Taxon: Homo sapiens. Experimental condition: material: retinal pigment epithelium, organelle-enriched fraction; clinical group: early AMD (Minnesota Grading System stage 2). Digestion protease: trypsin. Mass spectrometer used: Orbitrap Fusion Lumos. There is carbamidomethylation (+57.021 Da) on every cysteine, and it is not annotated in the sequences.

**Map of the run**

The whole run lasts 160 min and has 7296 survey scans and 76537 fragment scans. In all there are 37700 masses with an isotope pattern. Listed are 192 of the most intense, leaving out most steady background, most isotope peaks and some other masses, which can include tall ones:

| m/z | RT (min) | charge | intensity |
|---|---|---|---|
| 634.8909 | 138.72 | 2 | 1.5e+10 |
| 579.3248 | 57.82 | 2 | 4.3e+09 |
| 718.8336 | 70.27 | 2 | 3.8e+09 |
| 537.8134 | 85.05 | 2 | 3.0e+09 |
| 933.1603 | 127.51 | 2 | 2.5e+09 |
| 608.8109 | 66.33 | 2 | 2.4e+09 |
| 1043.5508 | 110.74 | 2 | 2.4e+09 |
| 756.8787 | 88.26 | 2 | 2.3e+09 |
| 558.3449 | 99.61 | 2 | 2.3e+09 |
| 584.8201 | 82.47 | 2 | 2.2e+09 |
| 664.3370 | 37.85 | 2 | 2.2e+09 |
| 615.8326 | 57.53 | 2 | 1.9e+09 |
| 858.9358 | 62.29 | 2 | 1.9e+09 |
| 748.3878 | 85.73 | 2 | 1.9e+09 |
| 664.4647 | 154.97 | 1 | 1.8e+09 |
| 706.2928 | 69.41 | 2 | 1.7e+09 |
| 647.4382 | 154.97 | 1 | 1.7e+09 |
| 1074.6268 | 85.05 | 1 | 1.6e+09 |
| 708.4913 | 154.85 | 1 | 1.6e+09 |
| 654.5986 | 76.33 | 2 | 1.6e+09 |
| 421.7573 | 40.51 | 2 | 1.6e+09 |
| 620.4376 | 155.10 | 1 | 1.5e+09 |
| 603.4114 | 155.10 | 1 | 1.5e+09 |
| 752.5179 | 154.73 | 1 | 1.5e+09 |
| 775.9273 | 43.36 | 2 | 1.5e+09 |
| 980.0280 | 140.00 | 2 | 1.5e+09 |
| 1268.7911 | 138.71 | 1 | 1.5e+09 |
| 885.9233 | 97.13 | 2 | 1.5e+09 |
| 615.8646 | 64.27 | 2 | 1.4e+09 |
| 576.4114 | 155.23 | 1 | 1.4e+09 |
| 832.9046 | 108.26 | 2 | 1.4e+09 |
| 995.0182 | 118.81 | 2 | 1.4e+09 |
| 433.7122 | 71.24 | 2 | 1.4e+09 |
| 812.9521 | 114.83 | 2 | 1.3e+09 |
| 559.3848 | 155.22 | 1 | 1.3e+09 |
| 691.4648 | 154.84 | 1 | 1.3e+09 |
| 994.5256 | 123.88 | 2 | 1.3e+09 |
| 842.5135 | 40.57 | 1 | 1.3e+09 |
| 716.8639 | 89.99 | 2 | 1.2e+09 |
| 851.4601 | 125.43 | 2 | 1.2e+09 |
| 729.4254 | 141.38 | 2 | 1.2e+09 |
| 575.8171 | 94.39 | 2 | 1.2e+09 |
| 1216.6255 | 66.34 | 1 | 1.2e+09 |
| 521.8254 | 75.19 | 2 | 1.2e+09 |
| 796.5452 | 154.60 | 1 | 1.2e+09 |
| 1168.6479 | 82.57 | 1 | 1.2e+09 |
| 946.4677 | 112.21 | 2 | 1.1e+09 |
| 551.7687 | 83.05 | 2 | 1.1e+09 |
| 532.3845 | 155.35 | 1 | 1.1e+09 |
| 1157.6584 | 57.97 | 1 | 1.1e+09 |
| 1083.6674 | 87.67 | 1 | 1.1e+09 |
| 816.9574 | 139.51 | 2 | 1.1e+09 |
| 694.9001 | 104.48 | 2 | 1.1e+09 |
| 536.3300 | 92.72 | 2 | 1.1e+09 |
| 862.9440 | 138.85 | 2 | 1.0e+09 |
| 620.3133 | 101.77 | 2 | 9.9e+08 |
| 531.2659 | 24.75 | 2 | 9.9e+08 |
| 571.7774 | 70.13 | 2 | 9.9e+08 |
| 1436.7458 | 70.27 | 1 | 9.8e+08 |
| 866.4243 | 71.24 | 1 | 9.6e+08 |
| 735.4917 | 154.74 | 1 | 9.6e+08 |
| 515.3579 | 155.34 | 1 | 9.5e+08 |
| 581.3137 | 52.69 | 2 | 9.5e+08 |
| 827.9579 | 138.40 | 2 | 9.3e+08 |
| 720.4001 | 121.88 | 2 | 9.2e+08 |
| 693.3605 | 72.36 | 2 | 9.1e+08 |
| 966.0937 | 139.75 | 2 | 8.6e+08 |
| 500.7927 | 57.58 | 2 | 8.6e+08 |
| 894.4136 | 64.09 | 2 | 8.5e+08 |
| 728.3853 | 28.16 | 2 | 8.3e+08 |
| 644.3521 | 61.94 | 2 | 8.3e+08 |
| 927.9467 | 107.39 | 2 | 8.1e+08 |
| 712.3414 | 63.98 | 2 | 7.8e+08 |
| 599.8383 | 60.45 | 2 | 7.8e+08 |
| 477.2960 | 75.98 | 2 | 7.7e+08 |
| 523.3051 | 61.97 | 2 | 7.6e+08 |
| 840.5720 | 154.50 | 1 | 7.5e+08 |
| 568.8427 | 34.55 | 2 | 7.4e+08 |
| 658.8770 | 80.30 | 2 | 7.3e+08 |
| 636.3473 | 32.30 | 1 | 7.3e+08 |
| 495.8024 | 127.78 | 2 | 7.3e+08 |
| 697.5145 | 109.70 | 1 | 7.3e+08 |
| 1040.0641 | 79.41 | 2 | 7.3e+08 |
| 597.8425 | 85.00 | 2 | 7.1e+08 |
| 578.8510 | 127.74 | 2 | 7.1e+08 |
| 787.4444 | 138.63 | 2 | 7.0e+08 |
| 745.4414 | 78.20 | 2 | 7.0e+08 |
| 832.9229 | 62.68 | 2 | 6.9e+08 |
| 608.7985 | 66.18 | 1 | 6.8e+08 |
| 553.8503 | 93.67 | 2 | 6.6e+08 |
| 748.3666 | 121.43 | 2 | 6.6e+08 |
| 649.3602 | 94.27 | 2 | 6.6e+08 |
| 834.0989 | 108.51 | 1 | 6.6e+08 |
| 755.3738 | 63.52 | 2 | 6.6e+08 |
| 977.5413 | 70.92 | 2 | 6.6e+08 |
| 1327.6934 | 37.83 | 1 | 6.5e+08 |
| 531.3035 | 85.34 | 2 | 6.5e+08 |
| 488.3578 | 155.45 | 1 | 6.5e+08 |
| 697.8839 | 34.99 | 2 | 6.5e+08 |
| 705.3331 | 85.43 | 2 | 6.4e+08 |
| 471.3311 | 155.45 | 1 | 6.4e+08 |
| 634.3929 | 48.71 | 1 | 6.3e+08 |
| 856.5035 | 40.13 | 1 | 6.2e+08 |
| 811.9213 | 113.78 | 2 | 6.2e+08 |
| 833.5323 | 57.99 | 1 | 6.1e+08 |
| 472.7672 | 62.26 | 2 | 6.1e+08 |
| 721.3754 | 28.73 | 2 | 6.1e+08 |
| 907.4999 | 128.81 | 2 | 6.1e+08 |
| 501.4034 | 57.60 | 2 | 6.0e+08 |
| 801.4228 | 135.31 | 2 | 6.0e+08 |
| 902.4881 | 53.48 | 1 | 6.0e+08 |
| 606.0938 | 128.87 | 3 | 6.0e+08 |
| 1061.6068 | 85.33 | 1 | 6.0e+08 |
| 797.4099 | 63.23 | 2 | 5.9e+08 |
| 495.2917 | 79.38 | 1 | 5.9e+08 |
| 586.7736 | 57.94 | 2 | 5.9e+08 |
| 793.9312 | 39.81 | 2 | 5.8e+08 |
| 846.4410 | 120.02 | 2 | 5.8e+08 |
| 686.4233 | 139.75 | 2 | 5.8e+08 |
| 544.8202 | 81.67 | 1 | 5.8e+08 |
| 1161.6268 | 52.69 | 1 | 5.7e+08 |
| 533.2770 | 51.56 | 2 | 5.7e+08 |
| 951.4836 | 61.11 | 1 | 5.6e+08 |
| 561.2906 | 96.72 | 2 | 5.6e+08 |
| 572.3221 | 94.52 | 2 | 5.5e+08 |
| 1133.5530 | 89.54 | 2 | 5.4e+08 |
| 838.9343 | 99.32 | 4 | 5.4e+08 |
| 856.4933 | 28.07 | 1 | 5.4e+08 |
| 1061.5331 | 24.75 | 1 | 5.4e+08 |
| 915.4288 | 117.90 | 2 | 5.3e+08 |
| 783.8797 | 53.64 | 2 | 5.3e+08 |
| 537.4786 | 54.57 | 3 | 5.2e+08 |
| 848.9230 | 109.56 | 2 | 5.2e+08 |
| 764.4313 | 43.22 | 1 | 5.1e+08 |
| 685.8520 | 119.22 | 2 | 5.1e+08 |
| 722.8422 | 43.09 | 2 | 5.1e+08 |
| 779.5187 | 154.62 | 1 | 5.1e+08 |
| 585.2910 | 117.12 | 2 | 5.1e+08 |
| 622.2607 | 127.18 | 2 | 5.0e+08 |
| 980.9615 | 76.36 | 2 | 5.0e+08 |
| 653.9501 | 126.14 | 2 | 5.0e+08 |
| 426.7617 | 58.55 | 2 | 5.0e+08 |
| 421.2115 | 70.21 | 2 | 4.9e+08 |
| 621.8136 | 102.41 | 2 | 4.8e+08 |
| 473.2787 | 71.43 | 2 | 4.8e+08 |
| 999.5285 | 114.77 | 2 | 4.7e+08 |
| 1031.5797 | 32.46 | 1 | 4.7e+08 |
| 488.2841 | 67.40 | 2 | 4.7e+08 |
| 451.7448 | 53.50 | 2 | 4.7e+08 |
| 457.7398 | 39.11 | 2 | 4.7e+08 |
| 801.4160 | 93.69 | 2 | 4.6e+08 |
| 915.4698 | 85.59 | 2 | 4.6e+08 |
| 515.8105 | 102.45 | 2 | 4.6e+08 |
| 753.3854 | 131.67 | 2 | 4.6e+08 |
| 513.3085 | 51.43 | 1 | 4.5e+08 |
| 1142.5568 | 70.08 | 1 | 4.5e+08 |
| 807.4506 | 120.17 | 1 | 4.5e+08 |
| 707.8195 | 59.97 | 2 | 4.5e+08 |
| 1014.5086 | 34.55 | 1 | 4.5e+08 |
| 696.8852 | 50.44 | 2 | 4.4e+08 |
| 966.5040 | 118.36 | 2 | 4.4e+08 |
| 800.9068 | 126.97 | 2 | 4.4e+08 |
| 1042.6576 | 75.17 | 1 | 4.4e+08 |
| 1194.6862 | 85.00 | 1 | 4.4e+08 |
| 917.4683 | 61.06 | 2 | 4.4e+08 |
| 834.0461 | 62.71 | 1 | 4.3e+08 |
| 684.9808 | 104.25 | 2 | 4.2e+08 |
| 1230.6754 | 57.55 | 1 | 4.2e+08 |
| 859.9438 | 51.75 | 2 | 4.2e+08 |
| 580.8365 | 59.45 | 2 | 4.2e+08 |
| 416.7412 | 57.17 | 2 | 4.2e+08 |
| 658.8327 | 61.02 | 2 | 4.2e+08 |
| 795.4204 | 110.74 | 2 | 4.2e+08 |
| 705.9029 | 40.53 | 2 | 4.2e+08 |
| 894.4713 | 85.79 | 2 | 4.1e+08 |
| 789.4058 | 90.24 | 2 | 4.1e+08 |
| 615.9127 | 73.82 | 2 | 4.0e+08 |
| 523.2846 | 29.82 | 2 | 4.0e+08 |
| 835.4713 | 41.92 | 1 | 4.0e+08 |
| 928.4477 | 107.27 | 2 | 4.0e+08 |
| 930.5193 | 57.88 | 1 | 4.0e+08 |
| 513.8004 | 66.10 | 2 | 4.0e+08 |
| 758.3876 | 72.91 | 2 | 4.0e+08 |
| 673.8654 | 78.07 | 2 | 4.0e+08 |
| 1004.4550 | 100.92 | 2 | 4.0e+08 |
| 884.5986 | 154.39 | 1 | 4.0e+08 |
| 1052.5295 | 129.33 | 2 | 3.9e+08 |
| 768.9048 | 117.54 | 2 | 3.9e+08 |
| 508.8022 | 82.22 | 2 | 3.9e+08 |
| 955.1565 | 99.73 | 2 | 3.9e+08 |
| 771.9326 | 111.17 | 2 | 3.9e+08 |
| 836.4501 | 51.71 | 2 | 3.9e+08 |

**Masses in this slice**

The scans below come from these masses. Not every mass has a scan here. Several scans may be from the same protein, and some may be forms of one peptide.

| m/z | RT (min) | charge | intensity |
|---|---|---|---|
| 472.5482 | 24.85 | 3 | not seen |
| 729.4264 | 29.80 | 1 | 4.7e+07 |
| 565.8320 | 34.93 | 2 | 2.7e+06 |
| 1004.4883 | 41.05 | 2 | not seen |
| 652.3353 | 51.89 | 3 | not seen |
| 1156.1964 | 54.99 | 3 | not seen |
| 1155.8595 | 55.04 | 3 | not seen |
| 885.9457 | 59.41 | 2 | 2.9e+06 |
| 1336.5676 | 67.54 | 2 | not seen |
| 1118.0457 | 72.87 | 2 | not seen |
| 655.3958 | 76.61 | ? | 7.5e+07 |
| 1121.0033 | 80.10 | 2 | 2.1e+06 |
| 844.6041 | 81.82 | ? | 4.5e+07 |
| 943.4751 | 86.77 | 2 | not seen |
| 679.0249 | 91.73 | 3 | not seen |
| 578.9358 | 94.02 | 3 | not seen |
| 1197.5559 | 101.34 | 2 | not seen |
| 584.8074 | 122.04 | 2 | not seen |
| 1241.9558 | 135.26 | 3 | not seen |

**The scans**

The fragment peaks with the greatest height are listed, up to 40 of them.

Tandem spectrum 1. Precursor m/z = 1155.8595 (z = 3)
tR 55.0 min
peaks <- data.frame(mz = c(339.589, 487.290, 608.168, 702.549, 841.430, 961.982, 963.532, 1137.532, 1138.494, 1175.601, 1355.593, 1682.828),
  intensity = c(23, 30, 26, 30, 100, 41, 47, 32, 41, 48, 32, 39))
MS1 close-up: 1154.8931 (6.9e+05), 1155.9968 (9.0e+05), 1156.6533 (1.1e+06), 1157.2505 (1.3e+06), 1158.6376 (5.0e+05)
Candidate sequences:
1) YSSSVSEQDSGLDGMPGSPPPSQPDPEHLDKPK 60%
2) anything else 40%
Explained peaks:
ion	m/z
y15++	841.430
y10	1175.601
y8	963.532
y18++	961.982
y4	487.290

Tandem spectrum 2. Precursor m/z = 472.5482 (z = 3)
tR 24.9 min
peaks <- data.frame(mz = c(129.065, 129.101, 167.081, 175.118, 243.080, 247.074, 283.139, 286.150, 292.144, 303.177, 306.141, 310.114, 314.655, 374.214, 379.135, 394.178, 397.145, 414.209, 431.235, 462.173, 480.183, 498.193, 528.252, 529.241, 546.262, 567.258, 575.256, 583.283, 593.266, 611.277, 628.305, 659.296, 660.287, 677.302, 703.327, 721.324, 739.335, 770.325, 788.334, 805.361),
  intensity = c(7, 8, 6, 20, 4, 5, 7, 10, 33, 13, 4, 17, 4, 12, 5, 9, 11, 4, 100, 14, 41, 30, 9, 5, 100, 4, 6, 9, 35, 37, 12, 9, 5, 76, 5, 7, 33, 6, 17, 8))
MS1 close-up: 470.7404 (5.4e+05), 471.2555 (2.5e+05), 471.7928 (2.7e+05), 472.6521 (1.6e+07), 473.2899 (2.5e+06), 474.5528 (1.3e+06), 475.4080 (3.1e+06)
Candidate sequences:
1) DGHSTLQMDGAQR 99%
Explained peaks:
ion	m/z
y4	431.235
y5	546.262
y6	677.302
b5-H2O	480.183
b6	611.277
b6-H2O	593.266
b7	739.335
b5	498.193
y1	175.118
y7-NH3	788.334
b3	310.114
y2	303.177
y3	374.214
b4	397.145
y2-NH3	286.150
y5-H2O	528.252
y7-H2O++	394.178
a6	583.283
y6-H2O	659.296
y7	805.361
b7-H2O	721.324
int GA	129.065
int MD	247.074
b4-H2O	379.135
y4-NH3	414.209
b6++	306.141

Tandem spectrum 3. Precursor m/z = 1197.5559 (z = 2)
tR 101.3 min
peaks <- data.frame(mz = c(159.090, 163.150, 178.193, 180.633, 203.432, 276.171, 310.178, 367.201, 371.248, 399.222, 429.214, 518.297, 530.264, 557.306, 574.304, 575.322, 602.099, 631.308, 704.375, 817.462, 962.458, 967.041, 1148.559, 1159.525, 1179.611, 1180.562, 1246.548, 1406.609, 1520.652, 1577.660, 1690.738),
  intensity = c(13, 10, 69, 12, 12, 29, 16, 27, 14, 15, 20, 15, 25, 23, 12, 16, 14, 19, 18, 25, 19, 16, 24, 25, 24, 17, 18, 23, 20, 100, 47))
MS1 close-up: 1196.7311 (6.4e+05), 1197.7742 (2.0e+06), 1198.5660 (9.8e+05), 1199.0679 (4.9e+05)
Candidate sequences:
1) FKLEWLGNCSGLNDETYGYK 99%
Explained peaks:
ion	m/z
y14	1577.660
y15	1690.738
b2	276.171
y3	367.201
b6	817.462
y10	1159.525
y4	530.264
b9	1148.559
int KLEW	557.306
y12	1406.609
int LEW	429.214
y13	1520.652
y5	631.308
b5	704.375
y11	1246.548
y2	310.178
b4	518.297
b3-H2O	371.248
immonium W	159.090

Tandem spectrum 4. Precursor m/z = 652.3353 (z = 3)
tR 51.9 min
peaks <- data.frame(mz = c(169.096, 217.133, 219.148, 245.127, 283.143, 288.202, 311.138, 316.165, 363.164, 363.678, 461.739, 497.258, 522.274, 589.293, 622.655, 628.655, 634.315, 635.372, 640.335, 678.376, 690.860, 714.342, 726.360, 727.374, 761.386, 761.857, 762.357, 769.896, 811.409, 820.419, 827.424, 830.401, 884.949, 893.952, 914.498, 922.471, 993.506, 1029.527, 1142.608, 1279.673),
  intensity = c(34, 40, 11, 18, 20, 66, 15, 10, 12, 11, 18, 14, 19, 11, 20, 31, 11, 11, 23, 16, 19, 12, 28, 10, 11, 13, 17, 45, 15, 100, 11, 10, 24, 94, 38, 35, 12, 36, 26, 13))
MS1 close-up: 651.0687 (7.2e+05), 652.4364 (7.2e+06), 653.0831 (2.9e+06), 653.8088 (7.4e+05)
Candidate sequences:
1) APFTSATHLDHVRPMFK 99%
Explained peaks:
ion	m/z
y14++	820.419
y15++	893.952
y13++	769.896
int PF-CO	217.133
y7	914.498
y8	1029.527
b2	169.096
y16+++	628.655
y9	1142.608
y15-H2O++	884.949
y10++	640.335
y4	522.274
y11++	690.860
int PF	245.127
y5	678.376
y14-H2O++	811.409
y10	1279.673
y13-NH3++	761.386
b3	316.165

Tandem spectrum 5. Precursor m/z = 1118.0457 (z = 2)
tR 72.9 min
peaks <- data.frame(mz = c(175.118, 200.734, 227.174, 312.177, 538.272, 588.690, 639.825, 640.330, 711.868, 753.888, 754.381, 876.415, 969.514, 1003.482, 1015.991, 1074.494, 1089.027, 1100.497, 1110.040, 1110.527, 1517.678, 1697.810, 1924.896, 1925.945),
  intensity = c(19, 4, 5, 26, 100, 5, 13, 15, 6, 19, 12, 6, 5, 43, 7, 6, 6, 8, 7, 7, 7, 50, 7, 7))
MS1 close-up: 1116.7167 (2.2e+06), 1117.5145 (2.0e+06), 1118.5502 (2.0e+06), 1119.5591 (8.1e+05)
Candidate sequences:
1) LLEEEDLDELNIRDPEHR 90%
Explained peaks:
ion	m/z
y4	538.272
b14	1697.810
y2	312.177
y12++	753.888
y1	175.118
y10++ iso1	640.330
y10++	639.825
b2	227.174

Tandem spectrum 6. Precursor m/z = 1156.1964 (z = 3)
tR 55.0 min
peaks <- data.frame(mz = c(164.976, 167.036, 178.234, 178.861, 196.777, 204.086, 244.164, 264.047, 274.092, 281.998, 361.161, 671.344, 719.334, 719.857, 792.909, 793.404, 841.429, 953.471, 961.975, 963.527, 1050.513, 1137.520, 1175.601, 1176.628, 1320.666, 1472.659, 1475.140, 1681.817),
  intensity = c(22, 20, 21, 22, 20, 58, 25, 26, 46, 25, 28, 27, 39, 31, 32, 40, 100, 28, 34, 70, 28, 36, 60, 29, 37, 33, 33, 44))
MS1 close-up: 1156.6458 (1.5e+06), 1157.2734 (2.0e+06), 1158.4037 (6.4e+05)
Candidate sequences:
1) YSSSVSEQDSGLDGMPGSPPPSQPDPEHLDKPK at M+1 60%
2) anything else 40%
Explained peaks:
ion	m/z
y15++	841.429
y8	963.527
y10	1175.601
y14++ iso1	793.404
y18++	961.975
y14++	792.909
y18-NH3++	953.471
y2	244.164

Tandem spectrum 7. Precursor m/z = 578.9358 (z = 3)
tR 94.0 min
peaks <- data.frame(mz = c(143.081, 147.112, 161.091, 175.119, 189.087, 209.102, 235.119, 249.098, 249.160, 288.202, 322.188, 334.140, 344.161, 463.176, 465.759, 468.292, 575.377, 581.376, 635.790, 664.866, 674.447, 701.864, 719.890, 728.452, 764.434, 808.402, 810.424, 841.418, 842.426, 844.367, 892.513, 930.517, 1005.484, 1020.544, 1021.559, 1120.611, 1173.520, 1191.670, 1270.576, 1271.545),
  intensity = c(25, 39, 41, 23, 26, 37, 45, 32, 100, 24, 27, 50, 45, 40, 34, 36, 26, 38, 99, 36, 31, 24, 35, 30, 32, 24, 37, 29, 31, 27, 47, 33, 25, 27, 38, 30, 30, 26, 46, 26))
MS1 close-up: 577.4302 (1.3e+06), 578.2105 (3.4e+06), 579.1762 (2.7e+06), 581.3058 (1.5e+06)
Candidate sequences:
1) TSYLPSEIMLHHCF 90%
Explained peaks:
ion	m/z
y10++	635.790
b3-H2O	334.140
y10	1270.576
a2	161.091
y3	463.176
y9	1173.520
y6	844.367
b2	189.087

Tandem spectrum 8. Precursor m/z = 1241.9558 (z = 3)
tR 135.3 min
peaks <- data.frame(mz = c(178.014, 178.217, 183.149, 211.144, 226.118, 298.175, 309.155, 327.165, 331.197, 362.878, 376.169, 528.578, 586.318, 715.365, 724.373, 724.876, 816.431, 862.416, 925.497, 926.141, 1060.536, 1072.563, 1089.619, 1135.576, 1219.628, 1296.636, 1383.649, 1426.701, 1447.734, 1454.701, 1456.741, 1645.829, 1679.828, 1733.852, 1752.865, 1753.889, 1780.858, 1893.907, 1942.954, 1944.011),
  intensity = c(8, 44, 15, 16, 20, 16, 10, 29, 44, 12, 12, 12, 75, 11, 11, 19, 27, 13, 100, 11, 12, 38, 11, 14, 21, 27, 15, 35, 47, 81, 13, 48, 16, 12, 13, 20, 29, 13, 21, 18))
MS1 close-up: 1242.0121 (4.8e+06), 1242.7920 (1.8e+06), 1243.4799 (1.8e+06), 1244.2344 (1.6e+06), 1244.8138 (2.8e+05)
Candidate sequences: not identified
Several fragments fit a peptide of similar m/z: SAPLYQRPGYYSAPQTPLSPTPMFFPLEPSAPSK (3+), giving y3 331.197, y6 586.318, y7 715.365, b7 816.431, y9 925.497, y10 1072.563, y11 1219.628, b11 1296.636, y13 1447.734, b13 1454.701, y15 1645.829, b15 1679.828, b16 1780.858

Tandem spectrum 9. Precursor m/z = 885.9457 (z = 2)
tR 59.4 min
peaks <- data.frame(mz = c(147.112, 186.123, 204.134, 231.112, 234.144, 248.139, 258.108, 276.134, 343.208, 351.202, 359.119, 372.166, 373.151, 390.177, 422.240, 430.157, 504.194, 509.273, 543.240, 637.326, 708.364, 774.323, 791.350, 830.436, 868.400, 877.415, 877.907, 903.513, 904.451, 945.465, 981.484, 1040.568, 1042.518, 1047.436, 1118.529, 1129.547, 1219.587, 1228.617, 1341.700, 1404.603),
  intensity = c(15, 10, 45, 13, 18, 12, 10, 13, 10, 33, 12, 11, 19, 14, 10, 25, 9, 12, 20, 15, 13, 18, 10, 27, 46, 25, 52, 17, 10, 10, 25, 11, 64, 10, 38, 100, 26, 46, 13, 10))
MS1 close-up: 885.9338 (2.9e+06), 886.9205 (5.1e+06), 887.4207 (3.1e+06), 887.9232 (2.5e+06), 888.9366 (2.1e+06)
Candidate sequences:
1) SEDTAVQHGLEGLSISK 90%
Explained peaks:
ion	m/z
y2	234.144
y9	903.513
y1	147.112
y10	1040.568
b5	504.194
Likely also present: QFNYTHICAGASAFGK (2+), giving y2 204.134, b2 276.134, y3 351.202, b3 390.177, y4 422.240, y5 509.273, y7 637.326, y8 708.364, y9 868.400, y10 981.484, y12 1219.587

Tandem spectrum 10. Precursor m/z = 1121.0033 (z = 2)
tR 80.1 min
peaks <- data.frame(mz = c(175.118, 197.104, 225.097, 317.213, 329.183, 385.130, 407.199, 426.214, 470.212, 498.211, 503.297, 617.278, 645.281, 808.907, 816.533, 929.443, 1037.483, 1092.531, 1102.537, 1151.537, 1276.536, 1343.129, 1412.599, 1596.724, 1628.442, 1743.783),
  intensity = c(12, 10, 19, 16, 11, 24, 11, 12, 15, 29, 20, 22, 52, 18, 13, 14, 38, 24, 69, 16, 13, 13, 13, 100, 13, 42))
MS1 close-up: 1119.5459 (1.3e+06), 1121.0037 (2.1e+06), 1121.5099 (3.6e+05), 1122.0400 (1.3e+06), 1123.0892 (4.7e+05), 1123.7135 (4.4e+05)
Candidate sequences:
1) HSCIFPGQYNPSFISDESR 90%
Explained peaks:
ion	m/z
y14	1596.724
b5	645.281
y15	1743.783
y9	1037.483
b4	498.211
b3	385.130
b2	225.097
y10	1151.537
a4	470.212
y1	175.118
a2	197.104

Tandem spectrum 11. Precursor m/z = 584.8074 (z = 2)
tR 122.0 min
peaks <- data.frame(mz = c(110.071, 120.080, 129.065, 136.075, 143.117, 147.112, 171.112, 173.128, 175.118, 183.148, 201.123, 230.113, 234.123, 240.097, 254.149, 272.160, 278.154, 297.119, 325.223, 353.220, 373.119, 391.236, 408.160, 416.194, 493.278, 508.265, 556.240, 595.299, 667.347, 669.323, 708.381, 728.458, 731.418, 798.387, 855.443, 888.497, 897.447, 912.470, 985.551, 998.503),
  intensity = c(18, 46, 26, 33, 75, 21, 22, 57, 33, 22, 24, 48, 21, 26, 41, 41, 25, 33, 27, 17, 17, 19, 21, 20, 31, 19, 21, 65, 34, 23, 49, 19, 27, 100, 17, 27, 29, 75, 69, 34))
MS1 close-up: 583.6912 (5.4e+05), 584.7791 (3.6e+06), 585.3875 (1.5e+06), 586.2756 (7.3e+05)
Candidate sequences:
1) GLTVMFEIMK 99%
Explained peaks:
ion	m/z
y6	798.387
a2	143.117
immonium F	120.080
b3-H2O	254.149
b3	272.160
y5	667.347
y8	998.503
y7	897.447
y2	278.154
b2	171.112
y1	147.112
int MFE	408.160
y3	391.236
b4-H2O	353.220

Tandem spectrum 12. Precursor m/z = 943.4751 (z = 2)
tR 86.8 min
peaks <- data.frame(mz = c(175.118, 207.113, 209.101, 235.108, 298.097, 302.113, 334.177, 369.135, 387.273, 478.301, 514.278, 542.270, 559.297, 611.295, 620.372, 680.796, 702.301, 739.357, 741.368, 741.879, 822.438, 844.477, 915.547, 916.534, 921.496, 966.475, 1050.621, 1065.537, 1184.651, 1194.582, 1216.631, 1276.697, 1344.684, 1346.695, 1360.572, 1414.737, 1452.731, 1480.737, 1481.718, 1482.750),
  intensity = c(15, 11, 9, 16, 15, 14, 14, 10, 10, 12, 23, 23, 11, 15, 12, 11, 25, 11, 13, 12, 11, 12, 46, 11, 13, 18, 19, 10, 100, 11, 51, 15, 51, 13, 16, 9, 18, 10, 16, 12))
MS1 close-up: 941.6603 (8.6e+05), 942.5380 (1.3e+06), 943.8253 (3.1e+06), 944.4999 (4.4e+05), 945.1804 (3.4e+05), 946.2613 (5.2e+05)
Candidate sequences:
1) SFVAHCPELLTEDVIR 90%
Explained peaks:
ion	m/z
y10	1184.651
y11	1344.684
b6	702.301
b5	542.270
a5	514.278
y12	1481.718
b2	235.108
y1	175.118
b3	334.177
y12++	741.368
a2	207.113
y3	387.273
int AHC	369.135

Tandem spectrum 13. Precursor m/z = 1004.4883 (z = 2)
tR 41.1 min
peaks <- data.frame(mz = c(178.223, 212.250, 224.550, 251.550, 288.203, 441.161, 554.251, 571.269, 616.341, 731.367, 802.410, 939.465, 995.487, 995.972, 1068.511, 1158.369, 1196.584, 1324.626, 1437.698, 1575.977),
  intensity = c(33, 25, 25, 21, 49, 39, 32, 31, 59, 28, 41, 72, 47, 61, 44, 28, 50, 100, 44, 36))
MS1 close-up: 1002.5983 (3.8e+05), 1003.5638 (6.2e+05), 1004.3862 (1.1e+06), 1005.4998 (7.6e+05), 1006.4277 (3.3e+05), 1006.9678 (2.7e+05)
Candidate sequences:
1) QAEELIQQEHADQAEIR 99%
Explained peaks:
ion	m/z
y11	1324.626
y8	939.465
precursor-NH3++	995.972
y5	616.341
y10	1196.584
y2	288.203
precursor-H2O++	995.487
y9	1068.511
y12	1437.698
y7	802.410
b4-NH3	441.161
b5-NH3	554.251
b5	571.269
y6	731.367

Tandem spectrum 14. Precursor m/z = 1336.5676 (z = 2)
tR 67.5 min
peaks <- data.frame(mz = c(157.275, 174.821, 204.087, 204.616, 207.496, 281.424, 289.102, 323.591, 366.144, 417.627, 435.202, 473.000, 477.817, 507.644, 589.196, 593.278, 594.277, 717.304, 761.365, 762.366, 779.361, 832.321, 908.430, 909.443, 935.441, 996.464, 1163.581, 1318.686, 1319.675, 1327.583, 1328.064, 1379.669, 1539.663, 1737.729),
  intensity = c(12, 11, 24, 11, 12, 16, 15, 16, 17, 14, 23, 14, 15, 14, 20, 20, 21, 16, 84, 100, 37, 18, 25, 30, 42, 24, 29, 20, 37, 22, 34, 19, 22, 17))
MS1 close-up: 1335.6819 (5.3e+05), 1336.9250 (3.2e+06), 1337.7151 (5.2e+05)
Candidate sequences:
1) SPECDKDTSICTDLDGVALCQCK 90%
Explained peaks:
ion	m/z
y8	935.441
y6	779.361
precursor-NH3++	1328.064
y3	435.202
precursor-H2O++	1327.583
y13	1539.663
b5	589.196
b7	832.321

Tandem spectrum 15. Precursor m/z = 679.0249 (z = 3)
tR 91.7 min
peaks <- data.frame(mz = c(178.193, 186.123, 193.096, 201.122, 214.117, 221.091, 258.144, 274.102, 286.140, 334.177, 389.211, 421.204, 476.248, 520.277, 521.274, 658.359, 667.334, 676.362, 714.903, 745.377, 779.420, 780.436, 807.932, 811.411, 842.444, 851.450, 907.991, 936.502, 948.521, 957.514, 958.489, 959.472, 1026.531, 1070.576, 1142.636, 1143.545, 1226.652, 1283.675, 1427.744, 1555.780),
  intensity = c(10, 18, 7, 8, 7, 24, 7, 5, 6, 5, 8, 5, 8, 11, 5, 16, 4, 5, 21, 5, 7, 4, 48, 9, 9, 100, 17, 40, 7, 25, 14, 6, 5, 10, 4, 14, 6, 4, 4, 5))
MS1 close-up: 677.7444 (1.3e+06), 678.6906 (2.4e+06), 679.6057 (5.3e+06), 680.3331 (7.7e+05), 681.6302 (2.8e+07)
Candidate sequences:
1) YGISGELAMRPLASLSGGQK 99%
Explained peaks:
ion	m/z
y17++	851.450
y16++	807.932
y19++	936.502
b2	221.091
y14++	714.903
y18++	907.991
y13++	658.359
y17-H2O++	842.444
y4	389.211
int IS	201.122
y5	476.248
y2-NH3	258.144
a2	193.096
y15++	779.420
y12-H2O	1226.652
b3	334.177
b4	421.204
int SGE	274.102
y7	676.362

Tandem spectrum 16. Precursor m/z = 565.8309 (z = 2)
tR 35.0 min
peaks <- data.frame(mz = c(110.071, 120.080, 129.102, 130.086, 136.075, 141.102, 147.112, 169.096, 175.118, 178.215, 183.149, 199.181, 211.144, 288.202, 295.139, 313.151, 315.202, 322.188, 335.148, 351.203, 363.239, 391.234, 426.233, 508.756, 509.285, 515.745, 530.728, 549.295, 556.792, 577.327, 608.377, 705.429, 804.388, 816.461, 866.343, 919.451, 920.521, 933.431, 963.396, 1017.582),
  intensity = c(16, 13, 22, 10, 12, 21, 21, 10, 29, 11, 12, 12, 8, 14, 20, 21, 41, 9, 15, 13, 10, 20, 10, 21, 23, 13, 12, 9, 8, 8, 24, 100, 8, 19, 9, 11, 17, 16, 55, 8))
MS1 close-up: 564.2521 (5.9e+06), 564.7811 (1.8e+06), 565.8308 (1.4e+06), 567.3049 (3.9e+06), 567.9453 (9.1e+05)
Candidate sequences:
1) IPSQPPPVPAK 99%
Explained peaks:
ion	m/z
y7	705.429
y3	315.202
y6	608.377
y10++	509.285
y1-H2O	129.102
y1	147.112
int PSQ	313.151
int PSQ-H2O	295.139
int PPPV	391.234
b8	816.461
y9	920.521
a2	183.149
y1-NH3	130.086
b4	426.233
y10	1017.582
b2	211.144

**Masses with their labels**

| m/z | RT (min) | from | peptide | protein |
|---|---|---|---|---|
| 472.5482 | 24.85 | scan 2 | DGHSTLQMDGAQR | KCNJ13 |
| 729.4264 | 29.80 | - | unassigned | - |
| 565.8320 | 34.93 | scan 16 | IPSQPPPVPAK | SASH1 |
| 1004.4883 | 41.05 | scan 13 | QAEELIQQEHADQAEIR | IFIT3 |
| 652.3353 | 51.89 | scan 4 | APFTSATHLDHVRPMFK | ARFGEF2 |
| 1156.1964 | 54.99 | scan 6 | YSSSVSEQDSGLDGMPGSPPPSQPDPEHLDKPK at M+1 (uncertain) | SASH1, if the peptide is right |
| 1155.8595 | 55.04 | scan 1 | YSSSVSEQDSGLDGMPGSPPPSQPDPEHLDKPK (uncertain) | SASH1, if the peptide is right |
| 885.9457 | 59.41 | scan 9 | SEDTAVQHGLEGLSISK | IFIT3 |
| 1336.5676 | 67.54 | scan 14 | SPECDKDTSICTDLDGVALCQCK | HEG1 |
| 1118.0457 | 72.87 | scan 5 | LLEEEDLDELNIRDPEHR | SASH1 |
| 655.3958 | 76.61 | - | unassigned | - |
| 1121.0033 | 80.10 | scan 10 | HSCIFPGQYNPSFISDESR | HEG1 |
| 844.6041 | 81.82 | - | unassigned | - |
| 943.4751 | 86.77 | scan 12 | SFVAHCPELLTEDVIR | HEATR5B |
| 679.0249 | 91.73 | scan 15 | YGISGELAMRPLASLSGGQK | ABCF3 |
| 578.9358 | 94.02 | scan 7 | TSYLPSEIMLHHCF | KCNJ13 |
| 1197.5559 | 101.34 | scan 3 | FKLEWLGNCSGLNDETYGYK | ATP1B1 |
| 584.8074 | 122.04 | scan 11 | GLTVMFEIMK | ARFGEF2 (or a close relative) |
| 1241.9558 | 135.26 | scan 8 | unassigned | - |

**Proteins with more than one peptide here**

- Scans 2 and 7: 2 peptides of Inward rectifier potassium channel 13 (KCNJ13, O60928). These scans cover residues 24-36 and 286-299 of its 360 residues.
- Scans 4 and 11: 2 peptides of Brefeldin A-inhibited guanine nucleotide-exchange protein 2 (ARFGEF2, Q9Y6D5). These scans cover residues 879-895 and 1351-1360 of its 1785 residues. 1 of the peptides could also come from a close relative.
- Scans 5 and 16: 2 peptides of SAM and SH3 domain-containing protein 1 (SASH1, O94885). These scans cover residues 667-684 and 980-990 of its 1247 residues. Scans 1 and 6 may belong here too.
- Scans 9 and 13: 2 peptides of Interferon-induced protein with tetratricopeptide repeats 3 (IFIT3, O14879). These scans cover residues 76-92 and 374-390 of its 490 residues.
- Scans 10 and 14: 2 peptides of Protein HEG homolog 1 (HEG1, Q9ULI3). These scans cover residues 1181-1203 and 1358-1376 of its 1381 residues.